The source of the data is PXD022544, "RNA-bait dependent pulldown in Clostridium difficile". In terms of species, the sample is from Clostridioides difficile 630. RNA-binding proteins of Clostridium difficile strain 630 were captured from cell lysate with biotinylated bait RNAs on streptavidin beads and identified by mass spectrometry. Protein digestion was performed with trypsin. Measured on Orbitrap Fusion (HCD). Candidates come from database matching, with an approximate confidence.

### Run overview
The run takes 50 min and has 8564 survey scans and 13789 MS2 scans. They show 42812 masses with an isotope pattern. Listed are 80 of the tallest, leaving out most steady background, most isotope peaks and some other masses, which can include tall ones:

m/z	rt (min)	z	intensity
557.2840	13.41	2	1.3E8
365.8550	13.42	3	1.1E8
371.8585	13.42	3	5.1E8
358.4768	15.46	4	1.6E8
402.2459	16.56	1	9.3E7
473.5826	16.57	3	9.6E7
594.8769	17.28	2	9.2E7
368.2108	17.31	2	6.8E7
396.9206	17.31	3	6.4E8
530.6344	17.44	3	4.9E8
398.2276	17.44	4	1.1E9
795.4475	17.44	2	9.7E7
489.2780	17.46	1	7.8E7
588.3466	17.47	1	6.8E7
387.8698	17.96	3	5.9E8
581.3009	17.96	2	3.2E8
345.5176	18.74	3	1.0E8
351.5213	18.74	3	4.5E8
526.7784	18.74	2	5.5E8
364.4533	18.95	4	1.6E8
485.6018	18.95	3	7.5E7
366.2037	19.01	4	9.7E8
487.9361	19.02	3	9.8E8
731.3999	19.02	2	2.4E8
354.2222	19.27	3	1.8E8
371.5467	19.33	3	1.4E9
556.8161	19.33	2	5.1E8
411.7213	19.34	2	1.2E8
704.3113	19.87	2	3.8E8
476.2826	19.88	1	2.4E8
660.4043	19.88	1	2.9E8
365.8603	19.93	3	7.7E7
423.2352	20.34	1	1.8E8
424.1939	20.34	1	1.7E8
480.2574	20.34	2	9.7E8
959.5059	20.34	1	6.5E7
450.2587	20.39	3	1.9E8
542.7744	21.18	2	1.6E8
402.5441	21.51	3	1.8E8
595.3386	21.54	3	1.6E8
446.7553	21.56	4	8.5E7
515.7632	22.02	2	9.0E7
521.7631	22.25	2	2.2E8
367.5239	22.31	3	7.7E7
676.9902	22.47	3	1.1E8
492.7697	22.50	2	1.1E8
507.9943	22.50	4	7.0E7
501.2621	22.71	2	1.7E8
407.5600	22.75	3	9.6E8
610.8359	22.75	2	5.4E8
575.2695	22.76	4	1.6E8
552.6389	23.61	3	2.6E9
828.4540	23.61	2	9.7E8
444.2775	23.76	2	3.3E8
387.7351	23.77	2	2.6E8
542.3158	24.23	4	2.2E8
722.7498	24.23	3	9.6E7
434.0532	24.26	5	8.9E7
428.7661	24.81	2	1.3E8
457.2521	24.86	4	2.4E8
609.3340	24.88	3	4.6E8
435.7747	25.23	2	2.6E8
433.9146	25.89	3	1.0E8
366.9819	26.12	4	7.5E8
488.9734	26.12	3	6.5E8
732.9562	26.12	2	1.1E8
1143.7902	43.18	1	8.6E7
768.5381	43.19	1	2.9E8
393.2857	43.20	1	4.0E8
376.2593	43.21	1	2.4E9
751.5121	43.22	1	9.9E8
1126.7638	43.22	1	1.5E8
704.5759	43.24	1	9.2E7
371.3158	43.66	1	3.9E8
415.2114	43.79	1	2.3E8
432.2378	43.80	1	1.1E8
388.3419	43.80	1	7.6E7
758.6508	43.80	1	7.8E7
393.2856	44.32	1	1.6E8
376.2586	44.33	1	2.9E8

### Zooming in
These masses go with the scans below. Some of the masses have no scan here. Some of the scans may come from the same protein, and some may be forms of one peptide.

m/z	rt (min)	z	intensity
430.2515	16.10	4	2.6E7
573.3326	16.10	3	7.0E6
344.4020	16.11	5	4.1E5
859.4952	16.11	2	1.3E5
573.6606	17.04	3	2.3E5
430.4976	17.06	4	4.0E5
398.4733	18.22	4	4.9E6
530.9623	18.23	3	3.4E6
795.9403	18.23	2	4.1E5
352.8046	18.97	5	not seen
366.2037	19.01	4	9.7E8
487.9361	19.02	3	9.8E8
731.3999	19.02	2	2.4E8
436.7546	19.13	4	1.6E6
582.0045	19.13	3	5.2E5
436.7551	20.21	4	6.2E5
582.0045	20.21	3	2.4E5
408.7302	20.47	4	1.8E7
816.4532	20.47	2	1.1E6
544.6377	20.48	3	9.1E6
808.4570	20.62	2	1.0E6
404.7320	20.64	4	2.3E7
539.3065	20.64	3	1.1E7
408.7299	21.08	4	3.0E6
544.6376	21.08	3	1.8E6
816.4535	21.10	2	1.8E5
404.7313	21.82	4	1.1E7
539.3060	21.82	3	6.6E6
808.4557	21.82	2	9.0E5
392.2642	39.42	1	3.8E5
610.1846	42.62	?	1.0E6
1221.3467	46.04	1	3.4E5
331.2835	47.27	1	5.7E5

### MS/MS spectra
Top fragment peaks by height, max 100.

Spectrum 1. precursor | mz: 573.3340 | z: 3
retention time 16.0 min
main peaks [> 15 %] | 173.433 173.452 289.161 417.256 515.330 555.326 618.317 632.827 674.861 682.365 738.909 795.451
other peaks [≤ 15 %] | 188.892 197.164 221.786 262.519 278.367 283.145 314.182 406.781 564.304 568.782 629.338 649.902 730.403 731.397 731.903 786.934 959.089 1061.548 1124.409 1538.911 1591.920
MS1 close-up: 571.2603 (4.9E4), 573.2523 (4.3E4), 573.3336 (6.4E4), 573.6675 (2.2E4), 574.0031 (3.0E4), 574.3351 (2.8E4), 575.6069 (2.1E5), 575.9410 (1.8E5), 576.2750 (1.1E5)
Fragment assignments: y3+ (417.26) | y9++ (564.30) | y5+ (629.34) | y10++ (632.83) | y11++ (682.37) | y12-NH3++ (730.40) | y12++ (738.91) | y13-NH3++ (786.93) | y13++ (795.45)
Best hit: KLIVHENVRPDNRK - 0.99
Protein: Polyribonucleotide nucleotidyltransferase (pnp, Q18BI4)

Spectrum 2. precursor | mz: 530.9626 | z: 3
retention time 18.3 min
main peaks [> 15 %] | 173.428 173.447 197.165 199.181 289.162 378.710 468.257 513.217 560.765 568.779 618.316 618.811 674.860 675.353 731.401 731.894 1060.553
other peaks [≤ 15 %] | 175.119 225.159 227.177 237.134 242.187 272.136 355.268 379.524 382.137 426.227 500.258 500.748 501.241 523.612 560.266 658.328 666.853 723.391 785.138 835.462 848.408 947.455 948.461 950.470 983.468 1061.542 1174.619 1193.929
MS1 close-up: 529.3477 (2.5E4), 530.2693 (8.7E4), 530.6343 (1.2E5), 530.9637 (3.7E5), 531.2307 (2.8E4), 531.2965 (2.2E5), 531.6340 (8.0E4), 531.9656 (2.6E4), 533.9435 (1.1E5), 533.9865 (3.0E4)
Compared with scan 1, the neutral mass is about 127.11 Da lighter. Moved by the same mass, divided by the ion's charge: that scan's y9++ to 500.75 (y8++ here), y11++ to 618.81 (y10++ here), y12++ to 675.35 (y11++ here), y13++ to 731.89 (y12++ here).
Fragment assignments: y1+ (175.12) | internal LI-CO (199.18) | b2-NH3+ (225.16) | internal LI (227.18) | internal VH (237.13) | b2+ (242.19) | y2-NH3+ (272.14) | y2+ (289.16) | b3+ (355.27) | y6++ (378.71) | internal HEN[+0.9840] (382.14) | internal N[+0.9840]VRP (468.26) | y8++ (500.75) | y4+ (501.24) | y9-H2O++ (560.27) | y9-NH3++ (560.77) | y10++ (618.81) | y11++ (675.35) | y12++ (731.89) | b7+ (835.46) | y8-NH3+ (983.47)
Best hit: KLIVHEN[+0.9840]VRPDNR - 0.90
Protein: Polyribonucleotide nucleotidyltransferase (pnp, Q18BI4)

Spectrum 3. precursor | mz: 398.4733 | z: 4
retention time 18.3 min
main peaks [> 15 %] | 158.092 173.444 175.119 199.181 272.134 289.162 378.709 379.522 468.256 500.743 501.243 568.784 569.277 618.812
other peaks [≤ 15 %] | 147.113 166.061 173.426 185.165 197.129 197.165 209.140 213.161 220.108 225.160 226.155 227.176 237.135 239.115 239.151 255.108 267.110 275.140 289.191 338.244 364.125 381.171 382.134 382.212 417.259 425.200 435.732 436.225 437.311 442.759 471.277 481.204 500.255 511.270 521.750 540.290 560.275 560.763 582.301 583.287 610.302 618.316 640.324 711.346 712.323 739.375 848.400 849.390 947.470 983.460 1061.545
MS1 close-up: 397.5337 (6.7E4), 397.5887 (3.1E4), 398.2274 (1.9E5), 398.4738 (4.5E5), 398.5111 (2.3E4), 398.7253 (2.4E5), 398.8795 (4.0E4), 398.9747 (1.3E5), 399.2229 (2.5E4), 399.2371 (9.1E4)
Same neutral mass as scan 2, at another charge and at about the same time. Shared peaks include scan 2's y1+, y2+, y4+, y6++, y8++ and y10++.
Fragment assignments: y1-NH3+ (158.09) | y1+ (175.12) | internal IV-CO (185.17) | internal LI-CO (199.18) | internal VH-CO (209.14) | internal IV (213.16) | b2-NH3+ (225.16) | internal LI (227.18) | internal VH (237.14) | internal HE-CO (239.12) | internal HE (267.11) | y2-NH3+ (272.13) | y2+ (289.16) | b3-NH3+ (338.24) | internal HEN[+0.9840]-H2O (364.13) | y6++ (378.71) | internal HEN[+0.9840] (382.13) | y7++ (436.23) | b4-NH3+ (437.31) | internal N[+0.9840]VRP (468.26) | internal VHEN[+0.9840] (481.20) | y8++ (500.74) | y4+ (501.24) | y9-H2O++ (560.28) | y9-NH3++ (560.76) | y9++ (569.28) | y10-NH3++ (610.30) | y10++ (618.81) | y5-NH3+ (640.32) | y6-NH3+ (739.38) | y8-NH3+ (983.46)
Best hit: KLIVHEN[+0.9840]VRPDNR - 0.98
Protein: Polyribonucleotide nucleotidyltransferase (pnp, Q18BI4)

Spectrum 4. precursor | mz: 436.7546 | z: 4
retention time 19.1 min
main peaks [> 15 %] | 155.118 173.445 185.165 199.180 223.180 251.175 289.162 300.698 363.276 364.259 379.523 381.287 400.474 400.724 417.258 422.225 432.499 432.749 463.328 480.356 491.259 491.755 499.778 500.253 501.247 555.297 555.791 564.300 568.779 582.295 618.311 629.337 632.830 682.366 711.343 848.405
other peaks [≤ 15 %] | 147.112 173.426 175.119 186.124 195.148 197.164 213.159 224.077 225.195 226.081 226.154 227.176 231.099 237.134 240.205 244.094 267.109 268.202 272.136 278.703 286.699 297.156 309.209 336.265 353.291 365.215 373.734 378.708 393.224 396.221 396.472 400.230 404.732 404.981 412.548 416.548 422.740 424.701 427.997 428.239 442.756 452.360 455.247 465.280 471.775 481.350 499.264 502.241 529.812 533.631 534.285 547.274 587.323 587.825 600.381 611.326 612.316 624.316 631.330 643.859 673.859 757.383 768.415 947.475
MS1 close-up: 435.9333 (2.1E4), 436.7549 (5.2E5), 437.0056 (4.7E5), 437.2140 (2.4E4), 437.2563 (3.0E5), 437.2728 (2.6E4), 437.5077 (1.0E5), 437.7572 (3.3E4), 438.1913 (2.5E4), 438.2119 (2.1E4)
Against scan 1, the neutral mass is about 26.01 Da heavier. Shared peaks include scan 1's y3+, y5+, y9++, y10++ and y11++.
Fragment assignments: y1+ (147.11) | b1+ (155.12) | internal IV-CO (185.17) | internal LI-CO (199.18) | internal IV (213.16) | internal EN-H2O (226.08) | internal LI (227.18) | internal VH (237.13) | a2+ (240.21) | internal EN (244.09) | b2-NH3+ (251.18) | internal HE (267.11) | b2+ (268.20) | b5-NH3++ (300.70) | b5++ (309.21) | a3+ (353.29) | b3-H2O+ (363.28) | b3-NH3+ (364.26) | b6-NH3++ (365.22) | b6++ (373.73) | b3+ (381.29) | y6++ (393.22) | y3-NH3+ (400.23) | y3+ (417.26) | y10+++ (422.23) | precursor-NH3++++ (432.50) | precursor-NH3++++ iso1 (432.75) | y7++ (442.76) | a4+ (452.36) | y11+++ (455.25) | b4-NH3+ (463.33) | b8-NH3++ (471.78) | b4+ (480.36) | y8-NH3++ (491.26) | internal ENVR (499.26) | y8++ (499.78) | y9-H2O++ (555.30) | y9-NH3++ (555.79) | y9++ (564.30) | b5-NH3+ (600.38) | y5-H2O+ (611.33) | y5-NH3+ (612.32) | y10-NH3++ (624.32) | y5+ (629.34) | y10++ (632.83) | y11-NH3++ (673.86) | y11++ (682.37) | y6-NH3+ (768.42)
Best hit: [+26.0157]-KLIVHENVRPDNRK - 0.80 / something unlisted - 0.20
Protein: Polyribonucleotide nucleotidyltransferase (pnp, Q18BI4), if the peptide is right

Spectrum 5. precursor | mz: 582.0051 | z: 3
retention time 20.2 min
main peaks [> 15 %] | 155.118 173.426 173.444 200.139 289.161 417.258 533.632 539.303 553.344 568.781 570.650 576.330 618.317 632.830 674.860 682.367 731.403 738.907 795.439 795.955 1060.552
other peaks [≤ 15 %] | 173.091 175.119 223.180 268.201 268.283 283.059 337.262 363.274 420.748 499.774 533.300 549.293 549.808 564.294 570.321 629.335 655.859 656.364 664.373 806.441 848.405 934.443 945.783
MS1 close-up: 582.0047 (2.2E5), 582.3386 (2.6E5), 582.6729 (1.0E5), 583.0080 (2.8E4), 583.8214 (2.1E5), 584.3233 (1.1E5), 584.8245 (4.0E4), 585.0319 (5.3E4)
Against scan 1, this peptide measures about 26.01 Da heavier. Shared peaks include scan 1's y3+, y5+, y9++, y10++, y11++, y12++ and y13++.
Fragment assignments: b1+ (155.12) | b2+ (268.20) | b3-H2O+ (363.27) | y3+ (417.26) | y8++ (499.77) | y9++ (564.29) | precursor-NH3+++ (576.33) | y5+ (629.34) | y10++ (632.83) | b11-NH3++ (655.86) | b11-NH3++ iso1 (656.36) | b11++ (664.37) | y11++ (682.37) | y12++ (738.91) | y13++ (795.44)
Best hit: [+26.0157]-KLIVHENVRPDNRK - 0.90
Protein: Polyribonucleotide nucleotidyltransferase (pnp, Q18BI4)

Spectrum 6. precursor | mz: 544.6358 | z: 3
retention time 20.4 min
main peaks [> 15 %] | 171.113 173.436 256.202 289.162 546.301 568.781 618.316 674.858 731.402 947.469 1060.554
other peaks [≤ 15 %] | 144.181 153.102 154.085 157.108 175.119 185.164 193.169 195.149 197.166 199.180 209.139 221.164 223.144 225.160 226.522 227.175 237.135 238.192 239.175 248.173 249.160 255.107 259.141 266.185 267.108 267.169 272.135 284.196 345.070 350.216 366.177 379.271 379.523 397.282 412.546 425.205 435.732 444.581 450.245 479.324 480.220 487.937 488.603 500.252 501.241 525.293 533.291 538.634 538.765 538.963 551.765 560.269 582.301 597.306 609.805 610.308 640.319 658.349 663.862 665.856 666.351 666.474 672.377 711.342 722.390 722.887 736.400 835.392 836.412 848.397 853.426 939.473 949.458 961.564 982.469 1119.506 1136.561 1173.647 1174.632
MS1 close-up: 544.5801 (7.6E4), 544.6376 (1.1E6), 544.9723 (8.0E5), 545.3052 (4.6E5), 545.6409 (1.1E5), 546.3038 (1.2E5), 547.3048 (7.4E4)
Relative to scan 2, this peptide measures about 41.02 Da heavier. Recurring here: scan 2's y1+, y2+ and y4+.
Fragment assignments: y1-H2O+ (157.11) | b1+ (171.11) | y1+ (175.12) | internal LI-CO (199.18) | internal VH-CO (209.14) | internal LI (227.18) | internal VH (237.14) | a2+ (256.20) | b2-H2O+ (266.19) | internal HE (267.11) | b2-NH3+ (267.17) | y2-NH3+ (272.14) | b2+ (284.20) | y2+ (289.16) | internal IVH (350.22) | internal VHE (366.18) | b3-H2O+ (379.27) | b3+ (397.28) | y10+++ (412.55) | y7++ (435.73) | b4-NH3+ (479.32) | internal VHEN (480.22) | y12+++ (487.94) | y8++ (500.25) | y4+ (501.24) | precursor-H2O+++ (538.63) | precursor-NH3+++ (538.96) | y9-NH3++ (560.27) | y9++ (568.78) | y10-NH3++ (609.81) | y10-NH3++ iso1 (610.31) | y10++ (618.32) | y5-NH3+ (640.32) | b11-NH3++ (663.86) | y11-H2O++ (665.86) | y11-NH3++ (666.35) | b11++ (672.38) | y11++ (674.86) | y12-H2O++ (722.39) | y12-NH3++ (722.89) | y12++ (731.40) | y7-NH3+ (853.43) | y8-NH3+ (982.47) | y9+ (1136.56)
Best hit: [+42.0106]-KLIVHENVRPDNR - 0.90
Protein: Polyribonucleotide nucleotidyltransferase (pnp, Q18BI4)

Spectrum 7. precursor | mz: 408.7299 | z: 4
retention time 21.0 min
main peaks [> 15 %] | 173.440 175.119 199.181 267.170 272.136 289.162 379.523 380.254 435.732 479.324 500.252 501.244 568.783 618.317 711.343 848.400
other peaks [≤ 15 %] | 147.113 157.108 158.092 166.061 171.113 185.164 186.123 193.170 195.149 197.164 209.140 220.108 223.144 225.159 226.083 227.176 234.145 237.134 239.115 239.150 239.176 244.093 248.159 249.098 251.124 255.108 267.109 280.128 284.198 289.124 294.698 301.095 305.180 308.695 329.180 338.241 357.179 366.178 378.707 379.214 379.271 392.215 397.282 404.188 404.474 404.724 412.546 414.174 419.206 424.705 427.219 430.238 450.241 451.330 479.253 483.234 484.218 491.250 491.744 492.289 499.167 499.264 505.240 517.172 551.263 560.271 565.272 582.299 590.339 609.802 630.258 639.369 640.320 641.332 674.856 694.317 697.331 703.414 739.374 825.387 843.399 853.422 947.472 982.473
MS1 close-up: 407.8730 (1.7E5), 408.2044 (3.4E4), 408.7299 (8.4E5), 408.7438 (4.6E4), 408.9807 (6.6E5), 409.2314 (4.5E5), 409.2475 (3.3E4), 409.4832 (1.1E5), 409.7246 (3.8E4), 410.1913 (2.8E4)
Same neutral mass as scan 6, in a different charge state. Recurring here: that scan's y2+, y4+, y7++, y8++, y9++, y10++, y10+++ and y11++.
Fragment assignments: y1-H2O+ (157.11) | y1-NH3+ (158.09) | b1+ (171.11) | y1+ (175.12) | internal LI-CO (199.18) | internal VH-CO (209.14) | internal EN-H2O (226.08) | internal LI (227.18) | internal VH (237.13) | internal HE-CO (239.12) | internal EN (244.09) | internal HE-H2O (249.10) | y4++ (251.12) | internal HE (267.11) | b2-NH3+ (267.17) | y2-NH3+ (272.14) | b2+ (284.20) | y2+ (289.16) | b5-NH3++ (308.70) | y5++ (329.18) | internal VHE (366.18) | y6++ (378.71) | b3-H2O+ (379.27) | y9+++ (379.52) | b3-NH3+ (380.25) | b3+ (397.28) | y3+ (404.19) | precursor-NH3++++ (404.47) | precursor-NH3++++ iso1 (404.72) | y10+++ (412.55) | y7-NH3++ (427.22) | b7-NH3++ (430.24) | y7++ (435.73) | y11+++ (450.24) | b4-NH3+ (479.32) | y4-H2O+ (483.23) | y4-NH3+ (484.22) | y8-H2O++ (491.25) | y8-NH3++ (491.74) | internal ENVR (499.26) | y8++ (500.25) | y4+ (501.24) | y9-NH3++ (560.27) | y9++ (568.78) | y10-NH3++ (609.80) | y10++ (618.32) | y5-NH3+ (640.32) | y11++ (674.86) | y7-NH3+ (853.42) | y8-NH3+ (982.47)
Best hit: [+42.0106]-KLIVHENVRPDNR - 0.90
Protein: Polyribonucleotide nucleotidyltransferase (pnp, Q18BI4)

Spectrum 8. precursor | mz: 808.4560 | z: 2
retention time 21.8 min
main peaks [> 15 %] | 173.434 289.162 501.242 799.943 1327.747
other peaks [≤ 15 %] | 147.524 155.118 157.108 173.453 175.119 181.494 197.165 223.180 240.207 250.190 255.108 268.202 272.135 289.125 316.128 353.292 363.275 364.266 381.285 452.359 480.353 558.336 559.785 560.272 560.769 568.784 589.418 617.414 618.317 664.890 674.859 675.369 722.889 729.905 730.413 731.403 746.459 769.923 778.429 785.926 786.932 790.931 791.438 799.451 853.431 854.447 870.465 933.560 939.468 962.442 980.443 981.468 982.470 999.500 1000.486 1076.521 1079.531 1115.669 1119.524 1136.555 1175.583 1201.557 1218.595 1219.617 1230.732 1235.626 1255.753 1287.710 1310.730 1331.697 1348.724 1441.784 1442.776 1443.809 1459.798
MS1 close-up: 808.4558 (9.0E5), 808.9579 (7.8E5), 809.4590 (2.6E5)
Against scan 5, this peptide measures about 128.10 Da lighter. The peaks in common include that scan's b1+ and b2+. Shifted by that mass, divided by the ion's charge: that scan's y3+ to 289.16 (y2+ here), y5+ to 501.24 (y4+ here), y10++ to 568.78 (y9++ here), y11++ to 618.32 (y10++ here), y12++ to 674.86 (y11++ here).
Fragment assignments: b1+ (155.12) | y1-H2O+ (157.11) | y1+ (175.12) | a2+ (240.21) | b2-H2O+ (250.19) | b2+ (268.20) | y2-NH3+ (272.14) | y2+ (289.16) | a3+ (353.29) | b3-H2O+ (363.28) | b3+ (381.29) | a4+ (452.36) | b4+ (480.35) | y4+ (501.24) | b9++ (558.34) | y9-NH3++ (560.27) | y9-NH3++ iso1 (560.77) | y9++ (568.78) | a5+ (589.42) | b5+ (617.41) | y10++ (618.32) | y11++ (674.86) | y12-NH3++ (722.89) | y12++ (731.40) | b6+ (746.46) | precursor-H2O++ (799.45) | precursor-NH3++ (799.94) | y7-NH3+ (853.43) | y8-NH3+ (982.47) | y8+ (999.50) | b9+ (1115.67) | y9-NH3+ (1119.52) | y9+ (1136.56) | y10-NH3+ (1218.60) | y10+ (1235.63) | b11-NH3+ (1310.73) | b11+ (1327.75) | b12+ (1441.78) | b12+ iso1 (1442.78)
Best hit: [+26.0157]-KLIVHENVRPDNR - 0.85 / something unlisted - 0.15
Protein: Polyribonucleotide nucleotidyltransferase (pnp, Q18BI4)

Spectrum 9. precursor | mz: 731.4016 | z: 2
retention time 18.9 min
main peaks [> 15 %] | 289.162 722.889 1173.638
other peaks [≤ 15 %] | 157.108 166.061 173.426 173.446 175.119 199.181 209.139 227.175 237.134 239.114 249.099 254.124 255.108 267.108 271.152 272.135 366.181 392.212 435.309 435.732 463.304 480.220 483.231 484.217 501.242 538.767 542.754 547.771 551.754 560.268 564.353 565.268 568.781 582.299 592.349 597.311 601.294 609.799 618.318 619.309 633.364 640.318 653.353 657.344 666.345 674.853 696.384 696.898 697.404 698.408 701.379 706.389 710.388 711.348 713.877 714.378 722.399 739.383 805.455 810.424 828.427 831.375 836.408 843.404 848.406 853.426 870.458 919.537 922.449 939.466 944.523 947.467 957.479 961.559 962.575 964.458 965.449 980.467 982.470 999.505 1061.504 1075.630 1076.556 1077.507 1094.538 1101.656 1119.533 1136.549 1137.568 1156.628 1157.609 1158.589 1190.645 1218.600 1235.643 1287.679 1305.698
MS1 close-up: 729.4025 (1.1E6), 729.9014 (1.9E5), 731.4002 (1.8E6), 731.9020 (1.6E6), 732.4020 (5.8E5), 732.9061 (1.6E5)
Relative to scan 3, this peptide measures about 129.08 Da lighter. Recurring here: scan 3's y1+, y2+ and y4+.
Fragment assignments: y1-H2O+ (157.11) | y1+ (175.12) | a2+ (199.18) | internal VH-CO (209.14) | b2+ (227.18) | internal VH (237.13) | internal HE-CO (239.11) | internal HE-H2O (249.10) | internal HE (267.11) | y2-H2O+ (271.15) | y2-NH3+ (272.14) | y2+ (289.16) | internal VHE (366.18) | a4+ (435.31) | y7++ (435.73) | b4+ (463.30) | internal VHEN (480.22) | y4-H2O+ (483.23) | y4-NH3+ (484.22) | y4+ (501.24) | y9-NH3++ (560.27) | a5+ (564.35) | y9++ (568.78) | b5+ (592.35) | y10-NH3++ (609.80) | y10++ (618.32) | y5-NH3+ (640.32) | y5+ (657.34) | y11-NH3++ (666.35) | y11++ (674.85) | b6+ (706.39) | precursor-H2O++ (722.40) | precursor-NH3++ (722.89) | y6-NH3+ (739.38) | b7+ (805.46) | y7-NH3+ (853.43) | y7+ (870.46) | b8-NH3+ (944.52) | b8+ (961.56) | y8-NH3+ (982.47) | y8+ (999.51) | y9-NH3+ (1119.53) | y9+ (1136.55) | b10+ (1173.64) | y10-NH3+ (1218.60) | b11+ (1287.68)
Best hit: LIVHENVRPDNR - 0.99
Protein: Polyribonucleotide nucleotidyltransferase (pnp, Q18BI4)

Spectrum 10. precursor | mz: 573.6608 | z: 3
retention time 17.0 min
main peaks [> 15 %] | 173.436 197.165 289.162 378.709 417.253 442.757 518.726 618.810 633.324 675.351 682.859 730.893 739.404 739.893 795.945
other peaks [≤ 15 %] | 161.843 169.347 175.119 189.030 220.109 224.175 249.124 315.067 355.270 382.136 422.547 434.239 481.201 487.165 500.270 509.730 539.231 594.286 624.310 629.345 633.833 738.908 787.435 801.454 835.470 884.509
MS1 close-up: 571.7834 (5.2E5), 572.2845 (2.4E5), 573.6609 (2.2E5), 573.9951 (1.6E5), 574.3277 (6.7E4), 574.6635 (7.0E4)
Relative to scan 1, the neutral mass is about 0.98 Da heavier. Shared peaks include scan 1's y3+ and y5+. Shifted by that mass, divided by the ion's charge: scan 1's y10++ to 633.32, y11++ to 682.86, y12++ to 739.40, y13++ to 795.95.
Fragment assignments: b2-H2O+ (224.18) | b3+ (355.27) | internal HEN[+0.9840] (382.14) | y3+ (417.25) | y7-NH3++ (434.24) | y7++ (442.76) | y8++ (500.27) | y10-H2O++ (624.31) | y5+ (629.35) | y10++ (633.32) | y11++ (682.86) | y12-NH3++ (730.89) | y12++ (739.40) | y13-NH3++ (787.44) | y13++ (795.95) | b7+ (835.47) | y7+ (884.51)
Best hit: KLIVHEN[+0.9840]VRPDNRK - 0.99
Protein: Polyribonucleotide nucleotidyltransferase (pnp, Q18BI4)

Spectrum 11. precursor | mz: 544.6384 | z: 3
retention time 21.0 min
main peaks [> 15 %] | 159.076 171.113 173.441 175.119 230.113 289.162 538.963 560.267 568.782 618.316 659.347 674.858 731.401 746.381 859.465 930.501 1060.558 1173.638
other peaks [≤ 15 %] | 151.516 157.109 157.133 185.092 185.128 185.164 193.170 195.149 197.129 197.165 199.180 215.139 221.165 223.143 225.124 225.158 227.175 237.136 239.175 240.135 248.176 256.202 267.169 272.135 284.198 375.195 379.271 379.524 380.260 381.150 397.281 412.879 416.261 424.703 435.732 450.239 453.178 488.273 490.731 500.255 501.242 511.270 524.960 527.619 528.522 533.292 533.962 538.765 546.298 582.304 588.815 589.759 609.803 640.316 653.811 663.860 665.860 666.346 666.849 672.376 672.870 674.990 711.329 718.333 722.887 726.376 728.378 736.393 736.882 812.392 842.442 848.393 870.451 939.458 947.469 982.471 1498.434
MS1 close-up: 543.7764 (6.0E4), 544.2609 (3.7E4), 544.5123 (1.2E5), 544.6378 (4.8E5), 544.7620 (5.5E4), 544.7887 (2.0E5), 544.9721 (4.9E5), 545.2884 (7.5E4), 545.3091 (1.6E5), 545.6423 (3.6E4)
Same neutral mass as scan 7, at another charge and at about the same time. The peaks in common include that scan's y2+, y4+, y7++, y8++, y9++, y10++, y11++ and y11+++.
Fragment assignments: y1-H2O+ (157.11) | b1+ (171.11) | y1+ (175.12) | internal LI-CO (199.18) | internal LI (227.18) | internal VH (237.14) | a2+ (256.20) | b2-NH3+ (267.17) | y2-NH3+ (272.14) | b2+ (284.20) | y2+ (289.16) | b3-H2O+ (379.27) | internal HEN (381.15) | b3+ (397.28) | y7++ (435.73) | y11+++ (450.24) | y8++ (500.26) | y4+ (501.24) | precursor-NH3+++ (538.96) | y9-NH3++ (560.27) | y9++ (568.78) | y10-NH3++ (609.80) | y10++ (618.32) | y5-NH3+ (640.32) | b11-NH3++ (663.86) | y11-NH3++ (666.35) | y11-NH3++ iso1 (666.85) | b11++ (672.38) | y11++ (674.86) | y12-NH3++ (722.89) | y12++ (731.40) | b7-NH3+ (859.47) | y7+ (870.45) | y8-NH3+ (982.47)
Best hit: [+42.0106]-KLIVHENVRPDNR - 0.85 / K[+42.0106]LIVHENVRPDNR - 0.05
Protein: Polyribonucleotide nucleotidyltransferase (pnp, Q18BI4)

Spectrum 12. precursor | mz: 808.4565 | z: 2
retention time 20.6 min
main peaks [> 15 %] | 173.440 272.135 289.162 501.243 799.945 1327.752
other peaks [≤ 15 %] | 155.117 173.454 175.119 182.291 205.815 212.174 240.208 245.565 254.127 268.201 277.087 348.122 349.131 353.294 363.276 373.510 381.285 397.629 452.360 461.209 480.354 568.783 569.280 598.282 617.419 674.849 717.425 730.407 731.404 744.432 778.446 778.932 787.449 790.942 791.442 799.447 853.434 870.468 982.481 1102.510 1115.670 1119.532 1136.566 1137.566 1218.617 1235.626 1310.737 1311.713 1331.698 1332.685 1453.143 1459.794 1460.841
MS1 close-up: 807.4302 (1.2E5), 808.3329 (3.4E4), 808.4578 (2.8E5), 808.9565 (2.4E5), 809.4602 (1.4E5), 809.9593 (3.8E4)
The same precursor as scan 8. The peaks in common include that scan's y1+, y2+, y4+, y9+, y9++, y10+, y11++ and y12++.
Fragment assignments: b1+ (155.12) | y1+ (175.12) | a2+ (240.21) | b2+ (268.20) | y2-NH3+ (272.14) | y2+ (289.16) | a3+ (353.29) | b3-H2O+ (363.28) | b3+ (381.29) | a4+ (452.36) | b4+ (480.35) | y4+ (501.24) | y9++ (568.78) | b5+ (617.42) | y11++ (674.85) | y12++ (731.40) | precursor-H2O++ (799.45) | precursor-NH3++ (799.95) | y7-NH3+ (853.43) | y7+ (870.47) | y8-NH3+ (982.48) | b9+ (1115.67) | y9-NH3+ (1119.53) | y9+ (1136.57) | y9+ iso1 (1137.57) | y10-NH3+ (1218.62) | y10+ (1235.63) | b11-NH3+ (1310.74) | b11+ (1327.75) | y11-NH3+ (1331.70)
Best hit: [+26.0157]-KLIVHENVRPDNR - 0.90
Protein: Polyribonucleotide nucleotidyltransferase (pnp, Q18BI4)

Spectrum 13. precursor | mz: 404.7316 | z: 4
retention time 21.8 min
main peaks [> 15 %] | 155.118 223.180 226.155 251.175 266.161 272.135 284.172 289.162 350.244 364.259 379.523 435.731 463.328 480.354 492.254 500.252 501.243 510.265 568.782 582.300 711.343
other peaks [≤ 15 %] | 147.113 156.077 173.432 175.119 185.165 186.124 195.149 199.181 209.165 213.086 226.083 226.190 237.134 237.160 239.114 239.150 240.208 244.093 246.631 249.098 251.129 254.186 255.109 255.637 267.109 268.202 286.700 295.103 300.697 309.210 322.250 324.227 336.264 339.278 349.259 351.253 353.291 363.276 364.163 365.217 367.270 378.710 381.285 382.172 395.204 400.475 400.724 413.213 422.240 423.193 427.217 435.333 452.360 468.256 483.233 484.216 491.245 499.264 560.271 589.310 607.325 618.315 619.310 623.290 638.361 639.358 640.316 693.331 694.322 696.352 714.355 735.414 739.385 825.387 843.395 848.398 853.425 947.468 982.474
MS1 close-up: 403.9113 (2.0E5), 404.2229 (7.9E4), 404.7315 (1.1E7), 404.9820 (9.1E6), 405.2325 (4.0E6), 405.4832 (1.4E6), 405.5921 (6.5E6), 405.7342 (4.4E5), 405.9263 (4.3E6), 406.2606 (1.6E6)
The same neutral mass as scan 8, at another charge and at about the same time. The peaks in common include that scan's b2+, b3+, b4+, y1+, y2+, y4+, y9++ and y10++.
Fragment assignments: b1+ (155.12) | y1+ (175.12) | internal PD (213.09) | internal EN-H2O (226.08) | internal VH (237.13) | internal HE-CO (239.11) | a2+ (240.21) | internal EN (244.09) | internal HE-H2O (249.10) | b2-NH3+ (251.18) | internal HE (267.11) | b2+ (268.20) | y2-NH3+ (272.14) | y2+ (289.16) | b5-NH3++ (300.70) | b5++ (309.21) | a3+ (353.29) | b3-H2O+ (363.28) | b3-NH3+ (364.26) | b6-NH3++ (365.22) | y6++ (378.71) | y9+++ (379.52) | b3+ (381.29) | precursor-NH3++++ (400.48) | precursor-NH3++++ iso1 (400.72) | b7-NH3++ (422.24) | y7-NH3++ (427.22) | y7++ (435.73) | a4+ (452.36) | b4-NH3+ (463.33) | internal VRPD (468.26) | b4+ (480.35) | y4-H2O+ (483.23) | y4-NH3+ (484.22) | y8-H2O++ (491.25) | internal ENVR (499.26) | y8++ (500.25) | y4+ (501.24) | y9-NH3++ (560.27) | y9++ (568.78) | y10++ (618.32) | y5-NH3+ (640.32) | y6-NH3+ (739.39) | y7-NH3+ (853.43) | y8-NH3+ (982.47)
Best hit: [+26.0157]-KLIVHENVRPDNR - 0.90
Protein: Polyribonucleotide nucleotidyltransferase (pnp, Q18BI4)

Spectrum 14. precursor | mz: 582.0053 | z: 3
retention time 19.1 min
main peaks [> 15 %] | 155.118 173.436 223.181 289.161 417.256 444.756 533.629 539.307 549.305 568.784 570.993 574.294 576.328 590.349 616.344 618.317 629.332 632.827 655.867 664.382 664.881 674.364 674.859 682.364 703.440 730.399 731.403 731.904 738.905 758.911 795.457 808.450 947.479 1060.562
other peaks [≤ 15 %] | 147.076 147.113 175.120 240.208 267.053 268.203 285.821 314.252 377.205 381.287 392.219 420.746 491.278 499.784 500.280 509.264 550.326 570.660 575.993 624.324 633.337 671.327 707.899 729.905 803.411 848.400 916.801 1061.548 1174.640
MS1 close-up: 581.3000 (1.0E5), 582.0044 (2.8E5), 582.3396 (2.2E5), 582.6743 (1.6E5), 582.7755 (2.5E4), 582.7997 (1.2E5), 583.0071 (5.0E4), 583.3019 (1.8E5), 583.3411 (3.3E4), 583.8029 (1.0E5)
Same precursor as scan 5. The peaks in common include scan 5's b11++, y3+, y5+, y8++, y10++, y11++, y12++ and y13++.
Fragment assignments: y1+ (147.11) | b1+ (155.12) | a2+ (240.21) | b2+ (268.20) | b3+ (381.29) | y3+ (417.26) | y8++ (499.78) | precursor-H2O+++ (575.99) | precursor-NH3+++ (576.33) | y10-NH3++ (624.32) | y5+ (629.33) | y10++ (632.83) | b11-NH3++ (655.87) | b11++ (664.38) | b11++ iso1 (664.88) | y11++ (682.36) | y12-H2O++ (729.91) | y12-NH3++ (730.40) | y12++ (738.91) | y13++ (795.46)
Best hit: [+26.0157]-KLIVHENVRPDNRK - 0.85 / something unlisted - 0.15
Protein: Polyribonucleotide nucleotidyltransferase (pnp, Q18BI4)

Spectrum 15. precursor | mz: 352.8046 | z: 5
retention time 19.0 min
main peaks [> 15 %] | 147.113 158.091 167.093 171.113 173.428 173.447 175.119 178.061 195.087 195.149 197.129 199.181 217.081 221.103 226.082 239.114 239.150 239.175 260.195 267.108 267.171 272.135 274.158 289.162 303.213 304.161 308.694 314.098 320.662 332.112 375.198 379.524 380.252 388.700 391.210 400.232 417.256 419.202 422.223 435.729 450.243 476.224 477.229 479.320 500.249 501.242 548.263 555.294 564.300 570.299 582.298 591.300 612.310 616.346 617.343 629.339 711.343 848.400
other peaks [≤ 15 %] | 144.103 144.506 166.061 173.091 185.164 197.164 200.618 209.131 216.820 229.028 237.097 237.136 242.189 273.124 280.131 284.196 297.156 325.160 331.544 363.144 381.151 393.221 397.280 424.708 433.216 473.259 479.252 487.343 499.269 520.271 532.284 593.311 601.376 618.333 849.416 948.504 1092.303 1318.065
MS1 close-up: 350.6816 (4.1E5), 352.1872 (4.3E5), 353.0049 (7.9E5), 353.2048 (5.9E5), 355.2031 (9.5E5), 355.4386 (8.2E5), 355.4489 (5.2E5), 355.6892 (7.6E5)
Compared with scan 1, this peptide measures about 42.01 Da heavier. The peaks in common include that scan's y3+, y5+ and y9++.
Fragment assignments: y1+ (147.11) | b1+ (171.11) | y3-NH3++ (200.62) | y3++ (209.13) | b2-NH3+ (267.17) | b2+ (284.20) | y2+ (303.21) | b5-NH3++ (308.69) | internal HEN-H2O (363.14) | b3-NH3+ (380.25) | internal HEN (381.15) | y6++ (393.22) | b3+ (397.28) | y3-NH3+ (400.23) | y3+ (417.26) | y10+++ (422.22) | b4-NH3+ (479.32) | y4+ (532.28) | y9-H2O++ (555.29) | y9++ (564.30) | y5-NH3+ (612.31) | y5+ (629.34)
Best hit: [+42.0106]-KLIVHENVRPDNRK - 0.90
Protein: Polyribonucleotide nucleotidyltransferase (pnp, Q18BI4)

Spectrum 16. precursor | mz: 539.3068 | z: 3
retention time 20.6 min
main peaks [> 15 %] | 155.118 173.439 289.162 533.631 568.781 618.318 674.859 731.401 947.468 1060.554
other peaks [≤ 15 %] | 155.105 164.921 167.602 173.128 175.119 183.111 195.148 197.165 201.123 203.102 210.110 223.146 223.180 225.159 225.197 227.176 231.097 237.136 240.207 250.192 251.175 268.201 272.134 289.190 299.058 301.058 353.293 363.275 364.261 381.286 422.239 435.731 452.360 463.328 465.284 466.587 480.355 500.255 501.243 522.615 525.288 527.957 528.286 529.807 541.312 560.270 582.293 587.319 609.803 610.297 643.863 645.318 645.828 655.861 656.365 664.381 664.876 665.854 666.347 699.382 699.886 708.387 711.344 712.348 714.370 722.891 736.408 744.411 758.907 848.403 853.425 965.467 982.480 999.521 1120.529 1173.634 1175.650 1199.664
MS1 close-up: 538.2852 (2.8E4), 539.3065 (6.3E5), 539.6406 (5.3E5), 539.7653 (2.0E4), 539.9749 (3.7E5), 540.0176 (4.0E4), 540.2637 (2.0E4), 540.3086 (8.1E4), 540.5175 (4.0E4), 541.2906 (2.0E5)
The same neutral mass as scan 12, in a different charge state and at about the same time. Recurring here: that scan's b3+, b4+, y1+, y2+, y4+, y9++, y11++ and y12++.
Fragment assignments: b1+ (155.12) | y1+ (175.12) | internal LI (227.18) | internal VH (237.14) | a2+ (240.21) | b2-H2O+ (250.19) | b2-NH3+ (251.18) | b2+ (268.20) | y2-NH3+ (272.13) | y2+ (289.16) | a3+ (353.29) | b3-H2O+ (363.28) | b3-NH3+ (364.26) | b3+ (381.29) | b7-NH3++ (422.24) | y7++ (435.73) | a4+ (452.36) | b4-NH3+ (463.33) | b4+ (480.36) | y8++ (500.26) | y4+ (501.24) | precursor-NH3+++ (533.63) | y9-NH3++ (560.27) | y9++ (568.78) | y10-NH3++ (609.80) | y10++ (618.32) | b11-NH3++ (655.86) | b11-NH3++ iso1 (656.37) | b11++ (664.38) | y11-H2O++ (665.85) | y11-NH3++ (666.35) | y11++ (674.86) | y12-NH3++ (722.89) | y12++ (731.40) | y7-NH3+ (853.43)
Best hit: [+26.0157]-KLIVHENVRPDNR - 0.90
Protein: Polyribonucleotide nucleotidyltransferase (pnp, Q18BI4)

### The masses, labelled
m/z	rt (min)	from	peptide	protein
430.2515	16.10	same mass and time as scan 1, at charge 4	KLIVHENVRPDNRK	pnp
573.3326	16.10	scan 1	KLIVHENVRPDNRK	pnp
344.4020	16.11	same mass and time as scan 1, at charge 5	KLIVHENVRPDNRK	pnp
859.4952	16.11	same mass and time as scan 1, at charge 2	KLIVHENVRPDNRK	pnp
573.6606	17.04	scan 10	KLIVHEN[+0.9840]VRPDNRK	pnp
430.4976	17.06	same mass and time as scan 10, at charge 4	KLIVHEN[+0.9840]VRPDNRK	pnp
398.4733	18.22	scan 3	KLIVHEN[+0.9840]VRPDNR	pnp
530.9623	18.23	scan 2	KLIVHEN[+0.9840]VRPDNR	pnp
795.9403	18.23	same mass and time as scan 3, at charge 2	KLIVHEN[+0.9840]VRPDNR	pnp
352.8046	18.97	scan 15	[+42.0106]-KLIVHENVRPDNRK	pnp
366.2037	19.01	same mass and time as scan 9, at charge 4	LIVHENVRPDNR	pnp
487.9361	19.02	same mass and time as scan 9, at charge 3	LIVHENVRPDNR	pnp
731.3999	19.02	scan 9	LIVHENVRPDNR	pnp
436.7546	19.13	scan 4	[+26.0157]-KLIVHENVRPDNRK (uncertain)	pnp, if the peptide is right
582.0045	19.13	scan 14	[+26.0157]-KLIVHENVRPDNRK	pnp
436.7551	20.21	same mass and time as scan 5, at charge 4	[+26.0157]-KLIVHENVRPDNRK	pnp
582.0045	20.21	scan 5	[+26.0157]-KLIVHENVRPDNRK	pnp
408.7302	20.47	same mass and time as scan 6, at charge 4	[+42.0106]-KLIVHENVRPDNR	pnp
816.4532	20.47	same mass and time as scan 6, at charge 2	[+42.0106]-KLIVHENVRPDNR	pnp
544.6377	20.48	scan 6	[+42.0106]-KLIVHENVRPDNR	pnp
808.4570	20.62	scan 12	[+26.0157]-KLIVHENVRPDNR	pnp
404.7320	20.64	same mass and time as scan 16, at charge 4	[+26.0157]-KLIVHENVRPDNR	pnp
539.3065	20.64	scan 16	[+26.0157]-KLIVHENVRPDNR	pnp
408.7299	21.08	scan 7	[+42.0106]-KLIVHENVRPDNR	pnp
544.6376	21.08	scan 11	[+42.0106]-KLIVHENVRPDNR (site uncertain)	pnp
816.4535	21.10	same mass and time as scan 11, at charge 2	[+42.0106]-KLIVHENVRPDNR (site uncertain)	pnp
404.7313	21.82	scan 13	[+26.0157]-KLIVHENVRPDNR	pnp
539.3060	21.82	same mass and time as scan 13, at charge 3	[+26.0157]-KLIVHENVRPDNR	pnp
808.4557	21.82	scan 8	[+26.0157]-KLIVHENVRPDNR	pnp
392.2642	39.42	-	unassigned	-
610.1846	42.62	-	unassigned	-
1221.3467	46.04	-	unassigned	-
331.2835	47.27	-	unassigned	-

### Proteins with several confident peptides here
- Scans 1, 2, 3, 5, 6, 7, 8, 9, 10, 11, 12, 13, 14, 15 and 16: 3 peptides of Polyribonucleotide nucleotidyltransferase (pnp, Q18BI4). These scans cover residues 309-322 of its 703 residues. Scan 4 may belong here too.